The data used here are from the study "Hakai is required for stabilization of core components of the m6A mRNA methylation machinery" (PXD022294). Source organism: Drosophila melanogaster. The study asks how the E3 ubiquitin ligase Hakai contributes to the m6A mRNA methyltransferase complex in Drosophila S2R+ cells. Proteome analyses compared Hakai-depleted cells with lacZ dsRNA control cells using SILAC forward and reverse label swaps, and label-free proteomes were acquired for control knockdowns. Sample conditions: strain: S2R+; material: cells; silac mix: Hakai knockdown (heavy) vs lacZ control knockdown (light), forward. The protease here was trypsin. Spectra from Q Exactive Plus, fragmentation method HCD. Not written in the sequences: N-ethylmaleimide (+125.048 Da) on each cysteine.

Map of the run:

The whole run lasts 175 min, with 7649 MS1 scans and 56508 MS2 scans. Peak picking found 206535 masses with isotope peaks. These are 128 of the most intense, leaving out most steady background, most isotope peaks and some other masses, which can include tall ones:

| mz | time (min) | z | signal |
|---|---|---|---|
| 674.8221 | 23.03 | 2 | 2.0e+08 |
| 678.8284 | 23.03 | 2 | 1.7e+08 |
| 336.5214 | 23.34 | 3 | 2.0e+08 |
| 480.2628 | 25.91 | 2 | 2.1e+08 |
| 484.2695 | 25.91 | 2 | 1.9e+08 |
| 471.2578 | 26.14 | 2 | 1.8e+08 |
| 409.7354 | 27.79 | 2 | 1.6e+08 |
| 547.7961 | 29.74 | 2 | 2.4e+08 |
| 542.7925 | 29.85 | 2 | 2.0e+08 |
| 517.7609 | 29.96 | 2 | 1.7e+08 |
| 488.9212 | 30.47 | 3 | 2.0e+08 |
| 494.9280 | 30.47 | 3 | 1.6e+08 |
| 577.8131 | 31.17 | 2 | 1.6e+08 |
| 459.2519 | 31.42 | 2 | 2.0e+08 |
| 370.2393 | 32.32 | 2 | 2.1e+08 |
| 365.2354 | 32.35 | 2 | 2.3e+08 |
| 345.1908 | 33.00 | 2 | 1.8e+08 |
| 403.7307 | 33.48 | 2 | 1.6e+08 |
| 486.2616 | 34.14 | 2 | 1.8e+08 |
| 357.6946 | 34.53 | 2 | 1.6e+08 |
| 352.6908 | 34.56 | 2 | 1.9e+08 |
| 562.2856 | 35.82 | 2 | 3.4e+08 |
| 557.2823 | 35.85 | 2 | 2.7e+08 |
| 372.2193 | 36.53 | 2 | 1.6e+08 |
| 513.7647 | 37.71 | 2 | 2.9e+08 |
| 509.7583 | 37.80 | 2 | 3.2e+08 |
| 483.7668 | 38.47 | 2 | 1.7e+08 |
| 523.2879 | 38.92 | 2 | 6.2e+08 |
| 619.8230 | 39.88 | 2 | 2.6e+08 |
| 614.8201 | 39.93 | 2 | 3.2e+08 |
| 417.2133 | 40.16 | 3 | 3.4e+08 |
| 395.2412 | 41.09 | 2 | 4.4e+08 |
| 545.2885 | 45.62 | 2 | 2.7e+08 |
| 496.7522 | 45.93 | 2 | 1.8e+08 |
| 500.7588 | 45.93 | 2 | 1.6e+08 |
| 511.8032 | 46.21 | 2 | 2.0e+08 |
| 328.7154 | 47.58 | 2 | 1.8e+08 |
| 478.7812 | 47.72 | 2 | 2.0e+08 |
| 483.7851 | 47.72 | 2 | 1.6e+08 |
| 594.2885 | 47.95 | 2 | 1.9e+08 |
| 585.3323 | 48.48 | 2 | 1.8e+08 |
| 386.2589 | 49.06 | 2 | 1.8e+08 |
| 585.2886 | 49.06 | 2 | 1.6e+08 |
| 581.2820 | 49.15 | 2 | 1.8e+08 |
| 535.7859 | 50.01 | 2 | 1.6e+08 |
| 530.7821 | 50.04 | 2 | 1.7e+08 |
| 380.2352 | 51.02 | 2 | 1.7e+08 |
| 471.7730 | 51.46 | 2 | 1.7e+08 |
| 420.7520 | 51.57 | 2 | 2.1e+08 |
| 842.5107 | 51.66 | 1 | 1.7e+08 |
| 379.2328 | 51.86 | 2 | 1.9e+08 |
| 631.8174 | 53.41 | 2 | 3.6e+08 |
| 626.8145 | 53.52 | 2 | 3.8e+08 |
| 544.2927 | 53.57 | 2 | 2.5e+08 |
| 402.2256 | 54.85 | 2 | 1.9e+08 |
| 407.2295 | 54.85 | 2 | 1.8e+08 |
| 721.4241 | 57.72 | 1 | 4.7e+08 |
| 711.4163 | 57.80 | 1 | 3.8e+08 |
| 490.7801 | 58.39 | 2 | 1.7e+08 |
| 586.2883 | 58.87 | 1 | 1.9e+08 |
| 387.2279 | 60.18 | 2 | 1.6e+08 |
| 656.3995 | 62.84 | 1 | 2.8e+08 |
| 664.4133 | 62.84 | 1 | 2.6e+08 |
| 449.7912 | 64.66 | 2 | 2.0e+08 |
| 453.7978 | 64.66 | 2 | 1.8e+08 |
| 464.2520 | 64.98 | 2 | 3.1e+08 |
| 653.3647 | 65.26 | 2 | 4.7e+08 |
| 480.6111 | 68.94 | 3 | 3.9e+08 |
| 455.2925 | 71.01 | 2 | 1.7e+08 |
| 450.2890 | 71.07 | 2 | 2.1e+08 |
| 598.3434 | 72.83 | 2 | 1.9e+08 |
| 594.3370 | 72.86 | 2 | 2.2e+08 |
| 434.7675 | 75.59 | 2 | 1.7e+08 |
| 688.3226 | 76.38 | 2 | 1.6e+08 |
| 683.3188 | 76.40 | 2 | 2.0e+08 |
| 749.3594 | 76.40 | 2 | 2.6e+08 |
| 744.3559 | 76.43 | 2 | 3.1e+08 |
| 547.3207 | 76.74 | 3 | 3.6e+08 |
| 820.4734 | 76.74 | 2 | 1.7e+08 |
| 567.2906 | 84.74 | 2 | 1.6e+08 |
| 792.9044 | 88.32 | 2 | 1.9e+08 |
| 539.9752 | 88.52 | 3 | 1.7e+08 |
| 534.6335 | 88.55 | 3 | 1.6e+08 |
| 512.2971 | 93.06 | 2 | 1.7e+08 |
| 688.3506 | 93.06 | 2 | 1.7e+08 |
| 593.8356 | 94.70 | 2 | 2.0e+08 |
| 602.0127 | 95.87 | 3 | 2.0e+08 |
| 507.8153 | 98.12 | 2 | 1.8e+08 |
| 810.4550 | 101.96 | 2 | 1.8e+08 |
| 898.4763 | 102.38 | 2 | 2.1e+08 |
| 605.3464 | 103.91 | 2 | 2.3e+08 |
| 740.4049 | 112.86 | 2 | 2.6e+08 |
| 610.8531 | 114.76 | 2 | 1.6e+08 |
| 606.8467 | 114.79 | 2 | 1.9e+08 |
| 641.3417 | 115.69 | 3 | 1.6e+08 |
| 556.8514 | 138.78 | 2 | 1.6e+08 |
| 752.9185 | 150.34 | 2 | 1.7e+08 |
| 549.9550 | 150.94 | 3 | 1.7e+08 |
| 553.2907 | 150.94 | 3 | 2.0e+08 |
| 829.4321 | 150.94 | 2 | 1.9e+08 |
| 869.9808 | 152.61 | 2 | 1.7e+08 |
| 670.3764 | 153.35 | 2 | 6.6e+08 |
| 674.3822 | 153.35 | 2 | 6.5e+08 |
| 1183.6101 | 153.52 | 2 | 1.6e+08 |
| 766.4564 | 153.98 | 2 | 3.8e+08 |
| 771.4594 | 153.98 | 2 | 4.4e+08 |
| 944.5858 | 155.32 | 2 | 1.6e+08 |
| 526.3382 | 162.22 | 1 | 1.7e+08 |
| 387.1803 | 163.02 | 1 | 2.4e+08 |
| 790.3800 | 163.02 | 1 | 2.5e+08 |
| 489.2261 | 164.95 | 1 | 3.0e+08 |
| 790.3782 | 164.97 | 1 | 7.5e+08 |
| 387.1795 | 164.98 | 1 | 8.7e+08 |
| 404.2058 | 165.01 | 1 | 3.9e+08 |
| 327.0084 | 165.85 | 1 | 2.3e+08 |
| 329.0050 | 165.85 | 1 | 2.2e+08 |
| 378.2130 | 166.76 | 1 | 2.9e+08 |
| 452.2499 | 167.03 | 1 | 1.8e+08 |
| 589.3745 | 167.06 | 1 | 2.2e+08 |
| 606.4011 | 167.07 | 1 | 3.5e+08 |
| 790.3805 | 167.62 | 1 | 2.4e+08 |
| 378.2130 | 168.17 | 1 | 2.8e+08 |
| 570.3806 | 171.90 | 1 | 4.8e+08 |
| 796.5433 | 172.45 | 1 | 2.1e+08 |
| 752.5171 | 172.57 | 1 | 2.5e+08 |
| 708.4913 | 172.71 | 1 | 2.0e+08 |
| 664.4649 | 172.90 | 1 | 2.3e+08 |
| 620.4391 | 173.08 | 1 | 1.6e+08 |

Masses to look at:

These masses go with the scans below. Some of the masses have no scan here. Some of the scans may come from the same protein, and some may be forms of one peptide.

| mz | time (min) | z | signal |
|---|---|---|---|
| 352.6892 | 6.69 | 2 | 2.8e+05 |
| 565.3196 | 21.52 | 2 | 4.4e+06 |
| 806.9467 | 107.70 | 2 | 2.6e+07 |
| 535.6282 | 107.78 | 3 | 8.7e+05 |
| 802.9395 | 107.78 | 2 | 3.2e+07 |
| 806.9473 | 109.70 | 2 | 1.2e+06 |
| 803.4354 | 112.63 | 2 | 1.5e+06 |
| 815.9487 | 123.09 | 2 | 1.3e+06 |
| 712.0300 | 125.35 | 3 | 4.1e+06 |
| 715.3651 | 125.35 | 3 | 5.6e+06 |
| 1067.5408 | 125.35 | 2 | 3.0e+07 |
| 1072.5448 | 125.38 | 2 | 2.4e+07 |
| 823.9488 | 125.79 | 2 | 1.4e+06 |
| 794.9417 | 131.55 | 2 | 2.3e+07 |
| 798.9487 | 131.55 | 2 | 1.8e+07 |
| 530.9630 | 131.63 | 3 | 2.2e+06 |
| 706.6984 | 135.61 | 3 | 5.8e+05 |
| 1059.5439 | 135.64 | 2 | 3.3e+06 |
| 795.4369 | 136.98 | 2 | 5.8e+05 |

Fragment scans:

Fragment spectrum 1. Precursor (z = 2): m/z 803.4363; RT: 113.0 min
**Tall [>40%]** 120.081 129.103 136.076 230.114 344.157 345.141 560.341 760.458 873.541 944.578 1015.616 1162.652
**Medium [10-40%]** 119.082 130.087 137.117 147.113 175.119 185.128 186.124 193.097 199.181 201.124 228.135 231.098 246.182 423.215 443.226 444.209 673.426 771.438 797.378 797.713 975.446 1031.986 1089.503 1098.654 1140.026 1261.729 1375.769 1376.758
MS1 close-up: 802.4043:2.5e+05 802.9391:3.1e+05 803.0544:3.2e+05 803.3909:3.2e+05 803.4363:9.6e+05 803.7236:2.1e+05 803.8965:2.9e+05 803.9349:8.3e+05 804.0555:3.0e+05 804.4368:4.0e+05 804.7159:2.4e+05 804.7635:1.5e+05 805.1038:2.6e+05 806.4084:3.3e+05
First choice: TQNVM[Oxidation]AALSISNIVK picked at isotope +1 (40%) or TQ[Deamidated]NVM[Oxidation]AALSISNIVK (40%) or TQN[Deamidated]VM[Oxidation]AALSISNIVK (5%)
Protein: T-complex protein 1 subunit alpha (CCT1, P12613)
Peak identities, assuming the first: {"129.103": "y1-H2O", "130.087": "y1-NH3", "147.113": "y1", "185.128": "internal AL", "201.124": "internal LS", "228.135": "internal NI", "230.114": "b2", "246.182": "y2", "344.157": "b3", "443.226": "b4", "560.341": "y5", "673.426": "y6", "760.458": "y7", "873.541": "y8", "944.578": "y9", "1015.616": "y10", "1098.654": "y11-CH4SO", "1162.652": "y11", "1261.729": "y12", "1375.769": "y13"}

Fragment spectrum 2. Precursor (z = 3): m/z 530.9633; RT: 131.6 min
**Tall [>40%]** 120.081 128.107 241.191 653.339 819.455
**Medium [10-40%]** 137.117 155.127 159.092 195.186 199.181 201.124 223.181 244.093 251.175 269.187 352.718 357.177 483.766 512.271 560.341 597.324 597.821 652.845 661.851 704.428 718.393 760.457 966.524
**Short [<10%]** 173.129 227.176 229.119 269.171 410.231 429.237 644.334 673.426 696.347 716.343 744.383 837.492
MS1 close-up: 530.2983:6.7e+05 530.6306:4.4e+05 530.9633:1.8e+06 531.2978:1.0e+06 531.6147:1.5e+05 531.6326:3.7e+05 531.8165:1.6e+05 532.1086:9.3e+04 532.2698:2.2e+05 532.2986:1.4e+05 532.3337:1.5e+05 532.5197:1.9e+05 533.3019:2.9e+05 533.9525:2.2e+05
First choice: TQNVMAALSISNIVK picked at isotope +2 (65%)
Protein: T-complex protein 1 subunit alpha (CCT1, P12613), if the peptide is right
Peak identities: {"560.341": "y5", "673.426": "y6", "716.343": "b7", "760.457": "y7"}

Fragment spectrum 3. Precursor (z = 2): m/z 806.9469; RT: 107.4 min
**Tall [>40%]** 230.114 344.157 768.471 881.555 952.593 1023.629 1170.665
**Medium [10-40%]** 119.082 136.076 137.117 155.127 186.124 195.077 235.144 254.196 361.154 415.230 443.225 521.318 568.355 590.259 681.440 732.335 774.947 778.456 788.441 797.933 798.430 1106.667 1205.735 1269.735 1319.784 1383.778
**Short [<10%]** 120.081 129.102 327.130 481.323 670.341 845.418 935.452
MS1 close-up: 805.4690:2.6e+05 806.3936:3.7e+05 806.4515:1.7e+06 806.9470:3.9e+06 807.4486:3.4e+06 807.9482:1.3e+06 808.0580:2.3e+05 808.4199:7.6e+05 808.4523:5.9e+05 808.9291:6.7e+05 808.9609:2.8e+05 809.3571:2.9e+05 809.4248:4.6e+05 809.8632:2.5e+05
First choice: TQNVM[Oxidation]AALSISNIVK[Label:13C(6)15N(2)] (99%)
Protein: T-complex protein 1 subunit alpha (CCT1, P12613)
Peak identities: {"137.117": "y1-H2O", "155.127": "y1", "230.114": "b2", "254.196": "y2", "327.130": "b3-NH3", "344.157": "b3", "361.154": "internal NVM[Oxidation]", "415.230": "a4", "443.225": "b4", "481.323": "y4", "568.355": "y5", "590.259": "b5", "681.440": "y6", "732.335": "b7", "768.471": "y7", "774.947": "precursor-CH4SO 2+", "797.933": "precursor-H2O 2+", "798.430": "precursor-NH3 2+", "845.418": "b8", "881.555": "y8", "952.593": "y9", "1023.629": "y10", "1106.667": "y11-CH4SO", "1170.665": "y11", "1205.735": "y12-CH4SO", "1269.735": "y12", "1319.784": "y13-CH4SO", "1383.778": "y13"}

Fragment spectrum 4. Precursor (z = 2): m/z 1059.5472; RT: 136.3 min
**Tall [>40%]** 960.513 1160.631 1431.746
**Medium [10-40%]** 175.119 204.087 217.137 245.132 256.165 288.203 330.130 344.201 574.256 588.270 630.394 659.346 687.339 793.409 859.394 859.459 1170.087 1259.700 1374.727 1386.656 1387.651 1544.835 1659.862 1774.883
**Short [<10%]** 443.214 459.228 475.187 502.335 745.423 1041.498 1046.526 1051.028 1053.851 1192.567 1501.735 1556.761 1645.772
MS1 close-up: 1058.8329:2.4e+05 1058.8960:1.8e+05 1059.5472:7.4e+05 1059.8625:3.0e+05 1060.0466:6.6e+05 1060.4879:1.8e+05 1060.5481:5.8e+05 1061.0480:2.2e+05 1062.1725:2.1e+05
First choice: MLVDDIGDVTVTNDGATILR (99%)
Protein: T-complex protein 1 subunit alpha (CCT1, P12613)
Peak identities: {"175.119": "y1", "217.137": "a2", "245.132": "b2", "288.203": "y2", "330.130": "internal VDD", "344.201": "b3", "443.214": "internal LVDD", "459.228": "b4", "502.335": "y4", "574.256": "b5", "630.394": "y6", "659.346": "a6", "687.339": "b6", "745.423": "y7", "859.394": "b8", "859.459": "y8", "960.513": "y9", "1041.498": "b10-H2O", "1051.028": "precursor-NH3 2+", "1160.631": "y11", "1259.700": "y12", "1374.727": "y13", "1431.746": "y14", "1544.835": "y15", "1659.862": "y16", "1774.883": "y17"}

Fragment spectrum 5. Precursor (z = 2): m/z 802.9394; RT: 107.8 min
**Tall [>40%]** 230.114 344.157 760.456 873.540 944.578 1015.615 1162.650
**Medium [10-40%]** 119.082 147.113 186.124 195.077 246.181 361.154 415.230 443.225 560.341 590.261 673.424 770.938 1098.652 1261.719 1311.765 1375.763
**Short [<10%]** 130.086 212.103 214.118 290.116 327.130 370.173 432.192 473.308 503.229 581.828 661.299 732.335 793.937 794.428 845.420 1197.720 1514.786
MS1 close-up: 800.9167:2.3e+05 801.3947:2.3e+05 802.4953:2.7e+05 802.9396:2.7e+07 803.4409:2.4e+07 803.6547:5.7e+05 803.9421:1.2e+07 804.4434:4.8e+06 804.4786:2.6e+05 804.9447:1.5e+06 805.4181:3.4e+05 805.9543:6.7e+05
Compared with scan 3, the neutral mass is about 8.02 Da lighter. Recurring here: that scan's b2, b3, b4, b5, b7 and b8. Moved by the same mass: scan 3's y1 to 147.113, y2 to 246.181, y4 to 473.308, y5 to 560.341, y6 to 673.424.
First choice: TQNVM[Oxidation]AALSISNIVK (99%)
Protein: T-complex protein 1 subunit alpha (CCT1, P12613)
Peak identities: {"130.086": "y1-NH3", "147.113": "y1", "186.124": "internal NV-CO", "212.103": "b2-H2O", "214.118": "internal NV", "230.114": "b2", "246.181": "y2", "290.116": "internal M[Oxidation]AA", "327.130": "b3-NH3", "344.157": "b3", "361.154": "internal NVM[Oxidation]", "415.230": "a4", "432.192": "internal NVM[Oxidation]A", "443.225": "b4", "473.308": "y4", "560.341": "y5", "581.828": "y11 2+", "590.261": "b5", "661.299": "b6", "673.424": "y6", "732.335": "b7", "760.456": "y7", "770.938": "precursor-CH4SO 2+", "793.937": "precursor-H2O 2+", "794.428": "precursor-NH3 2+", "845.420": "b8", "873.540": "y8", "944.578": "y9", "1015.615": "y10", "1098.652": "y11-CH4SO", "1162.650": "y11", "1197.720": "y12-CH4SO", "1261.719": "y12", "1311.765": "y13-CH4SO", "1375.763": "y13"}

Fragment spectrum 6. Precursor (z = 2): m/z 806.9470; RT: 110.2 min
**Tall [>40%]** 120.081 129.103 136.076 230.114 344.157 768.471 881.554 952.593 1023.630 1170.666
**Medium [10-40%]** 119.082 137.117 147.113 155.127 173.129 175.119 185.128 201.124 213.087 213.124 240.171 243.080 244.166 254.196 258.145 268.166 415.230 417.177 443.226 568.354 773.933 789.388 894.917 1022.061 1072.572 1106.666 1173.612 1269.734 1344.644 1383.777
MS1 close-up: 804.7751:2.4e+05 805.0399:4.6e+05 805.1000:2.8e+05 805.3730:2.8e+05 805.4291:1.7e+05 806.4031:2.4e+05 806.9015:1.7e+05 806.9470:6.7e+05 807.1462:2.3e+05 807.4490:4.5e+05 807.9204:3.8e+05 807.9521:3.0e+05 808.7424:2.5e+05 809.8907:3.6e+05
The same precursor as scan 3, but 3 min later. Recurring here: scan 3's y5, y7, y8, y9, y10, y11, y12 and y13.
First choice: TQNVM[Oxidation]AALSISNIVK[Label:13C(6)15N(2)] (99%)
Protein: T-complex protein 1 subunit alpha (CCT1, P12613)
Peak identities: {"137.117": "y1-H2O", "155.127": "y1", "173.129": "internal LS-CO", "185.128": "internal AL", "201.124": "internal LS", "213.087": "b2-NH3", "230.114": "b2", "254.196": "y2", "344.157": "b3", "415.230": "a4", "443.226": "b4", "568.354": "y5", "768.471": "y7", "881.554": "y8", "952.593": "y9", "1023.630": "y10", "1106.666": "y11-CH4SO", "1170.666": "y11", "1269.734": "y12", "1383.777": "y13"}

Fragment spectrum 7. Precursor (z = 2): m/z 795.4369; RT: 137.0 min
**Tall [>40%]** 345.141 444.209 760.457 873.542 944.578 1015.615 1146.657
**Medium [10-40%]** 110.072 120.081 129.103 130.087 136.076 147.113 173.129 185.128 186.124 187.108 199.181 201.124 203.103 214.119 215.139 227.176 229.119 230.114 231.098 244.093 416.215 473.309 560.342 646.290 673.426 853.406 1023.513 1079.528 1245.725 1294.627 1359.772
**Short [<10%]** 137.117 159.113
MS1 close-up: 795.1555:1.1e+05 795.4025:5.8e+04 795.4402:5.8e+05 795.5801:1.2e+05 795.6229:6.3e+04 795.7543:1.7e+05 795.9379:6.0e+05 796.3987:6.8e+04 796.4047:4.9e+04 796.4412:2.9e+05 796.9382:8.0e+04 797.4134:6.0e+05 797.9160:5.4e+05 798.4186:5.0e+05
Relative to scan 5, the neutral mass is about 15.00 Da lighter. The peaks in common include that scan's y1, y4, y5, y6, y7, y8, y9 and y10. Moved by the same mass: scan 5's b6 to 646.290.
First choice: TQ[Deamidated]NVMAALSISNIVK (98%)
Protein: T-complex protein 1 subunit alpha (CCT1, P12613)
Peak identities: {"129.103": "y1-H2O", "130.087": "y1-NH3", "147.113": "y1", "173.129": "internal LS-CO", "185.128": "internal AL", "186.124": "internal NV-CO", "201.124": "internal LS", "203.103": "a2", "214.119": "internal NV", "231.098": "b2", "244.093": "internal Q[Deamidated]N", "345.141": "b3", "416.215": "a4", "444.209": "b4", "473.309": "y4", "560.342": "y5", "646.290": "b6", "673.426": "y6", "760.457": "y7", "873.542": "y8", "944.578": "y9", "1015.615": "y10", "1146.657": "y11", "1245.725": "y12", "1359.772": "y13"}

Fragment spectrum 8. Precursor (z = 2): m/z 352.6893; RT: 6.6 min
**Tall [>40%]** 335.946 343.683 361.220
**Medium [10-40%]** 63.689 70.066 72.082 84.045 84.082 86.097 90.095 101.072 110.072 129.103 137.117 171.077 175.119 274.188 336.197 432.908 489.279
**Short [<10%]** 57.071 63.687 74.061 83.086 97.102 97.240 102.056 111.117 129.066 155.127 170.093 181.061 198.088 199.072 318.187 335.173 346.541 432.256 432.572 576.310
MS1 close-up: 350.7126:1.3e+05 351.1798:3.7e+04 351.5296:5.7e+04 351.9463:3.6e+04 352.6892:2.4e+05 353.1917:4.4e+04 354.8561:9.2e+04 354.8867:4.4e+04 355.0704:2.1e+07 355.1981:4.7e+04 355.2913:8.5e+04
First choice: QSGASVR (99%)
Protein: T-complex protein 1 subunit alpha (CCT1, P12613)
Peak identities: {"72.082": "Imm-V", "84.045": "Imm-Q-NH3", "101.072": "a1", "129.066": "internal GA", "175.119": "y1", "198.088": "b2-H2O", "199.072": "b2-NH3", "274.188": "y2", "343.683": "precursor-H2O 2+", "361.220": "y3", "432.256": "y4", "489.279": "y5", "576.310": "y6"}

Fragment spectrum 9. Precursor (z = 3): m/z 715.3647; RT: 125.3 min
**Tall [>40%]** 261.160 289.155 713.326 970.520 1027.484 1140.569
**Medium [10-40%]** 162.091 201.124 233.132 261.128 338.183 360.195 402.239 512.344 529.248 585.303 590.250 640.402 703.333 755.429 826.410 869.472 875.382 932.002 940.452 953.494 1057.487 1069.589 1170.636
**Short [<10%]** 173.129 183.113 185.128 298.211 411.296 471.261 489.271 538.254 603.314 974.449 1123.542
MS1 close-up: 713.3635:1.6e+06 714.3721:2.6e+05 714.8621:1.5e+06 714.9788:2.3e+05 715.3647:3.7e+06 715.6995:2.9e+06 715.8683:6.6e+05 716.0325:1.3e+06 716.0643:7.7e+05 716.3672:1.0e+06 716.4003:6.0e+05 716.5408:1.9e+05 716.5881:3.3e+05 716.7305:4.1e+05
First choice: M[Oxidation]LVDDIGDVTVTNDGATILR[Label:13C(6)15N(4)] (99%)
Protein: T-complex protein 1 subunit alpha (CCT1, P12613)
Peak identities: {"185.128": "y1", "233.132": "a2", "261.128": "b2", "298.211": "y2", "360.195": "b3", "411.296": "y3", "512.344": "y4", "590.250": "b5", "640.402": "y6", "703.333": "b6", "755.429": "y7", "869.472": "y8", "875.382": "b8", "953.494": "y9-NH3", "970.520": "y9", "974.449": "b9", "1057.487": "b10-H2O", "1069.589": "y10", "1170.636": "y11"}

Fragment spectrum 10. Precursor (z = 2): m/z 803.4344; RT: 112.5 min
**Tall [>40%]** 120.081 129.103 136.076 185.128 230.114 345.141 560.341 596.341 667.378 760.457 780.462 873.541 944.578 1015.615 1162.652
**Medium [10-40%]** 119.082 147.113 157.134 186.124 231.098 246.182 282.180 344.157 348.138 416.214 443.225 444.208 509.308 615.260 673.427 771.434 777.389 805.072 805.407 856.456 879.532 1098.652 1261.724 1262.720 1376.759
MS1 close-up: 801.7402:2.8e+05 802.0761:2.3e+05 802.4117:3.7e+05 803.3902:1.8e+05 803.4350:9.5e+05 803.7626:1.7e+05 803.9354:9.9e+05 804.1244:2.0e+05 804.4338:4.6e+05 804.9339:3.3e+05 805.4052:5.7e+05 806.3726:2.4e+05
Against scan 5, the neutral mass is about 0.99 Da heavier. Shared peaks include that scan's y5, y6, y7, y8, y9, y10, y11 and y12. Shifted by that mass: that scan's b3 to 345.141, b4 to 444.208, y13 to 1376.759.
First choice: TQN[Deamidated]VM[Oxidation]AALSISNIVK (80%) or TQ[Deamidated]NVM[Oxidation]AALSISNIVK (15%)
The fragments leave the site open.
Protein: T-complex protein 1 subunit alpha (CCT1, P12613)
Peak identities, assuming the first: {"129.103": "y1-H2O", "147.113": "y1", "157.134": "internal AL-CO", "185.128": "internal AL", "230.114": "b2", "246.182": "y2", "345.141": "b3", "416.214": "a4", "444.208": "b4", "560.341": "y5", "673.427": "y6", "760.457": "y7", "771.434": "precursor-CH4SO 2+", "873.541": "y8", "944.578": "y9", "1015.615": "y10", "1098.652": "y11-CH4SO", "1162.652": "y11", "1261.724": "y12", "1262.720": "y12 isotope", "1376.759": "y13"}

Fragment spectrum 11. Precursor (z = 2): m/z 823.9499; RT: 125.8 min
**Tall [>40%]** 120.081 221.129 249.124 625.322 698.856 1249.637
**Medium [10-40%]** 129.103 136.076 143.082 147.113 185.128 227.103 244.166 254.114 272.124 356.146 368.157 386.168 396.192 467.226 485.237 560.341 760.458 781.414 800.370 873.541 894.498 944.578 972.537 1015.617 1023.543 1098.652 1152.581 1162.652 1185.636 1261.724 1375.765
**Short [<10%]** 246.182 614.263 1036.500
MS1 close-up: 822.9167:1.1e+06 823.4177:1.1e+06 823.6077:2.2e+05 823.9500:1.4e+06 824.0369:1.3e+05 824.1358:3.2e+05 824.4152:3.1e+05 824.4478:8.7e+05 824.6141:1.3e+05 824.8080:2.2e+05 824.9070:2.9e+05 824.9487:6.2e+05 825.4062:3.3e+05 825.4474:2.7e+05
Relative to scan 5, this peptide measures about 42.02 Da heavier. Recurring here: scan 5's y5, y7, y8, y9, y10, y11, y12 and y13. Moved by the same mass: scan 5's b3 to 386.168, b4 to 485.237.
First choice: [Acetyl]-TQNVM[Oxidation]AALSISNIVK (70%)
Protein: T-complex protein 1 subunit alpha (CCT1, P12613), if the peptide is right
Peak identities: {"129.103": "y1-H2O", "147.113": "y1", "246.182": "y2", "254.114": "b2-H2O", "272.124": "b2", "368.157": "b3-H2O", "386.168": "b3", "467.226": "b4-H2O", "485.237": "b4", "560.341": "y5", "614.263": "b5-H2O", "760.458": "y7", "873.541": "y8", "944.578": "y9", "1015.617": "y10", "1023.543": "b10-CH4SO", "1098.652": "y11-CH4SO", "1162.652": "y11", "1261.724": "y12", "1375.765": "y13"}

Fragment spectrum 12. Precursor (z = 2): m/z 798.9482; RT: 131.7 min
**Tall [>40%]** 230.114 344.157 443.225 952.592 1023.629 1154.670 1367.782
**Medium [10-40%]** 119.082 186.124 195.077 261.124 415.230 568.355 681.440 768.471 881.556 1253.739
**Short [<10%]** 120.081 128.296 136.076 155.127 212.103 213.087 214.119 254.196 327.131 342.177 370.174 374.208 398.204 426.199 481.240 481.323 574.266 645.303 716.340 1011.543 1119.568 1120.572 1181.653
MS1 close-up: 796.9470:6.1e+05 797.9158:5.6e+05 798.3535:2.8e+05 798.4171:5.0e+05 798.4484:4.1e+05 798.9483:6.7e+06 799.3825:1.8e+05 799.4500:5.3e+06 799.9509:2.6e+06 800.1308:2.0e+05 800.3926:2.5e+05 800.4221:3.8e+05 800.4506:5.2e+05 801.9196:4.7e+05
Compared with scan 3, the neutral mass is about 16.00 Da lighter. Shared peaks include scan 3's y2, y4, y5, y6, y7, y8, y9 and y10. Moved by the same mass: that scan's b5 to 574.266, b7 to 716.340, y11 to 1154.670, y12 to 1253.739, y13 to 1367.782.
First choice: TQNVMAALSISNIVK[Label:13C(6)15N(2)] (99%)
Protein: T-complex protein 1 subunit alpha (CCT1, P12613)
Peak identities: {"155.127": "y1", "186.124": "internal NV-CO", "212.103": "b2-H2O", "213.087": "b2-NH3", "214.119": "internal NV", "230.114": "b2", "254.196": "y2", "327.131": "b3-NH3", "342.177": "internal QNV", "344.157": "b3", "415.230": "a4", "426.199": "b4-NH3", "443.225": "b4", "481.323": "y4", "568.355": "y5", "574.266": "b5", "645.303": "b6", "681.440": "y6", "716.340": "b7", "768.471": "y7", "881.556": "y8", "952.592": "y9", "1023.629": "y10", "1154.670": "y11", "1253.739": "y12", "1367.782": "y13"}

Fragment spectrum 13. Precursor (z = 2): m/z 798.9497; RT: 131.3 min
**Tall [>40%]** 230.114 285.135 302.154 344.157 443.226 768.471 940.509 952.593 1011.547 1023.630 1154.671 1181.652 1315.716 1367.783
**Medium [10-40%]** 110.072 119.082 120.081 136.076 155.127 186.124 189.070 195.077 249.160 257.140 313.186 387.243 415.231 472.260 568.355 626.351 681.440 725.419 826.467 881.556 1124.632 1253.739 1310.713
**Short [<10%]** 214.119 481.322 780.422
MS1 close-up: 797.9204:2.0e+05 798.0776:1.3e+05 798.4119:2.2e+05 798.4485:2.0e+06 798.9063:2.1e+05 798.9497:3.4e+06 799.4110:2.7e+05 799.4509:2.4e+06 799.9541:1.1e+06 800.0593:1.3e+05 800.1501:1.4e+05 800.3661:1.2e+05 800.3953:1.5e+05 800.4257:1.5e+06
The same precursor as scan 12 and at about the same time. Recurring here: scan 12's y6, y7, y8, y9, y10, y11, y12 and y13.
First choice: TQNVMAALSISNIVK[Label:13C(6)15N(2)] (99%)
Protein: T-complex protein 1 subunit alpha (CCT1, P12613)
Peak identities: {"155.127": "y1", "186.124": "internal NV-CO", "214.119": "internal NV", "230.114": "b2", "302.154": "internal VMA", "344.157": "b3", "415.231": "a4", "443.226": "b4", "481.322": "y4", "568.355": "y5", "681.440": "y6", "768.471": "y7", "881.556": "y8", "952.593": "y9", "1023.630": "y10", "1154.671": "y11", "1253.739": "y12", "1367.783": "y13"}

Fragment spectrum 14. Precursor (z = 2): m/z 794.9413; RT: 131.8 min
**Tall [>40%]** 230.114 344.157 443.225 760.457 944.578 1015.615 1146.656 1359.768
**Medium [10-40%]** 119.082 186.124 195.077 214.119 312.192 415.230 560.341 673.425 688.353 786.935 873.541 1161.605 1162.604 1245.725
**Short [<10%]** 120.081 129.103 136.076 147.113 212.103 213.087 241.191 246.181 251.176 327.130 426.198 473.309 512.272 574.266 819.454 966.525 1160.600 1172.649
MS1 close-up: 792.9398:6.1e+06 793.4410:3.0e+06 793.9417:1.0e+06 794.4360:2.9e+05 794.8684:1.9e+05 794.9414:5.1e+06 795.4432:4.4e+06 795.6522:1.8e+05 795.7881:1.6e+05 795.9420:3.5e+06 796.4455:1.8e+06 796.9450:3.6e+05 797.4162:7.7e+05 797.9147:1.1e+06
Against scan 7, the neutral mass is about 0.99 Da lighter. Shared peaks include scan 7's y6, y7, y8, y9, y10, y11, y12 and y13. Shifted by that mass: scan 7's b2 to 230.114, b3 to 344.157, b4 to 443.225.
First choice: TQNVMAALSISNIVK (99%)
Protein: T-complex protein 1 subunit alpha (CCT1, P12613)
Peak identities: {"129.103": "y1-H2O", "147.113": "y1", "186.124": "internal NV-CO", "212.103": "b2-H2O", "213.087": "b2-NH3", "214.119": "internal NV", "230.114": "b2", "246.181": "y2", "327.130": "b3-NH3", "344.157": "b3", "415.230": "a4", "426.198": "b4-NH3", "443.225": "b4", "473.309": "y4", "560.341": "y5", "574.266": "b5", "673.425": "y6", "760.457": "y7", "873.541": "y8", "944.578": "y9", "1015.615": "y10", "1146.656": "y11", "1245.725": "y12", "1359.768": "y13"}

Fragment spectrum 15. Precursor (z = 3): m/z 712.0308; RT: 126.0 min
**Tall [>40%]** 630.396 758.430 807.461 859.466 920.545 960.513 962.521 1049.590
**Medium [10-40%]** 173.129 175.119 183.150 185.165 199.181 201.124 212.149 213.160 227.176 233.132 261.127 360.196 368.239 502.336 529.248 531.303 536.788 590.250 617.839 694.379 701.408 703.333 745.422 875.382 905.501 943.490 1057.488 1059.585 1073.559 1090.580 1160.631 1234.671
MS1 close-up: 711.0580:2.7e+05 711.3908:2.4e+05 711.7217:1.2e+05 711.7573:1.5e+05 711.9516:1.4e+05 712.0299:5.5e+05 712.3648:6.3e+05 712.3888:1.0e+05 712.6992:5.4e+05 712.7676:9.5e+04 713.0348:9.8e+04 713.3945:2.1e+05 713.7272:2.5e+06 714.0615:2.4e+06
Compared with scan 9, the neutral mass is about 10.00 Da lighter. Shared peaks include scan 9's b2, b3, b5, b6 and b8. Moved by the same mass: that scan's y1 to 175.119, y4 to 502.336, y6 to 630.396, y7 to 745.422, y8 to 859.466.
First choice: M[Oxidation]LVDDIGDVTVTNDGATILR (99%)
Protein: T-complex protein 1 subunit alpha (CCT1, P12613)
Peak identities: {"175.119": "y1", "233.132": "a2", "261.127": "b2", "360.196": "b3", "502.336": "y4", "590.250": "b5", "630.396": "y6", "703.333": "b6", "745.422": "y7", "859.466": "y8", "875.382": "b8", "943.490": "y9-NH3", "960.513": "y9", "1057.488": "b10-H2O", "1059.585": "y10", "1160.631": "y11"}

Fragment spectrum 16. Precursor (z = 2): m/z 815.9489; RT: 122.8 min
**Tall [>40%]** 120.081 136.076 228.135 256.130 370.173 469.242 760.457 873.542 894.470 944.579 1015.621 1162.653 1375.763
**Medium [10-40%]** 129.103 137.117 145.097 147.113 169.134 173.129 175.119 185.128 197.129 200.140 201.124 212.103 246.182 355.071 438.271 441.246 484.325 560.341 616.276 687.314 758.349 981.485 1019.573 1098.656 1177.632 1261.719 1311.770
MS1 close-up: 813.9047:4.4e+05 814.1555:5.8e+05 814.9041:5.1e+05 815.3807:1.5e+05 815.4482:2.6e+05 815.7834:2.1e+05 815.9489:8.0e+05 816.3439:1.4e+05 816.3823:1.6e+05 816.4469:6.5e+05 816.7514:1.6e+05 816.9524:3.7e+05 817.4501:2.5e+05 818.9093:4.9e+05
Compared with scan 5, the neutral mass is about 26.02 Da heavier. Shared peaks include that scan's y5, y7, y8, y9, y10, y11, y12 and y13. Shifted by that mass: that scan's b2 to 256.130, b3 to 370.173, b4 to 469.242, b5 to 616.276, b6 to 687.314.
First choice: [Delta:H(2)C(2)]-TQNVM[Oxidation]AALSISNIVK (75%)
Protein: T-complex protein 1 subunit alpha (CCT1, P12613), if the peptide is right
Peak identities: {"129.103": "y1-H2O", "147.113": "y1", "173.129": "internal LS-CO", "185.128": "internal AL", "201.124": "internal LS", "228.135": "a2", "246.182": "y2", "256.130": "b2", "370.173": "b3", "441.246": "a4", "469.242": "b4", "560.341": "y5", "616.276": "b5", "687.314": "b6", "758.349": "b7", "760.457": "y7", "873.542": "y8", "894.470": "b9-CH4SO", "944.579": "y9", "1015.621": "y10", "1098.656": "y11-CH4SO", "1162.653": "y11", "1261.719": "y12", "1311.770": "y13-CH4SO", "1375.763": "y13"}

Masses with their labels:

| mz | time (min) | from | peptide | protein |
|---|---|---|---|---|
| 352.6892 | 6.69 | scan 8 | QSGASVR | CCT1 |
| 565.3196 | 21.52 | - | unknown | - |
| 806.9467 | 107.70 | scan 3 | TQNVM[Oxidation]AALSISNIVK[Label:13C(6)15N(2)] | CCT1 |
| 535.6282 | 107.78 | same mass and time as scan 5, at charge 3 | TQNVM[Oxidation]AALSISNIVK | CCT1 |
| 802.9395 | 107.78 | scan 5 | TQNVM[Oxidation]AALSISNIVK | CCT1 |
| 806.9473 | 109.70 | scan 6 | TQNVM[Oxidation]AALSISNIVK[Label:13C(6)15N(2)] | CCT1 |
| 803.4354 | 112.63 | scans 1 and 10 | TQN[Deamidated]VM[Oxidation]AALSISNIVK (site uncertain) | CCT1 |
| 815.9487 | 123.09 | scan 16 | [Delta:H(2)C(2)]-TQNVM[Oxidation]AALSISNIVK (uncertain) | CCT1, if the peptide is right |
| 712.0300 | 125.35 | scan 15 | M[Oxidation]LVDDIGDVTVTNDGATILR | CCT1 |
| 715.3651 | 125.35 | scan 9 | M[Oxidation]LVDDIGDVTVTNDGATILR[Label:13C(6)15N(4)] | CCT1 |
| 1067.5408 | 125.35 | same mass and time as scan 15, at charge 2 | M[Oxidation]LVDDIGDVTVTNDGATILR | CCT1 |
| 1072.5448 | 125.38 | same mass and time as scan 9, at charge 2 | M[Oxidation]LVDDIGDVTVTNDGATILR[Label:13C(6)15N(4)] | CCT1 |
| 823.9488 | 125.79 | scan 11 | [Acetyl]-TQNVM[Oxidation]AALSISNIVK (uncertain) | CCT1, if the peptide is right |
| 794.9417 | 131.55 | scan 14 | TQNVMAALSISNIVK | CCT1 |
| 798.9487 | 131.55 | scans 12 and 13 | TQNVMAALSISNIVK[Label:13C(6)15N(2)] | CCT1 |
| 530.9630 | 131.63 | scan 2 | TQNVMAALSISNIVK picked at isotope +2 (uncertain) | CCT1, if the peptide is right |
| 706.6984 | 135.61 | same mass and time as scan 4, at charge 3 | MLVDDIGDVTVTNDGATILR | CCT1 |
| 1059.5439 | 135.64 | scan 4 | MLVDDIGDVTVTNDGATILR | CCT1 |
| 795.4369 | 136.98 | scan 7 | TQ[Deamidated]NVMAALSISNIVK | CCT1 |

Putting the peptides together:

- Scans 1, 3, 4, 5, 6, 7, 8, 9, 10, 12, 13, 14 and 15: 3 peptides of T-complex protein 1 subunit alpha (CCT1, P12613). These scans cover residues 15-36 and 47-66 of its 557 residues. Scans 2, 11 and 16 may belong here too.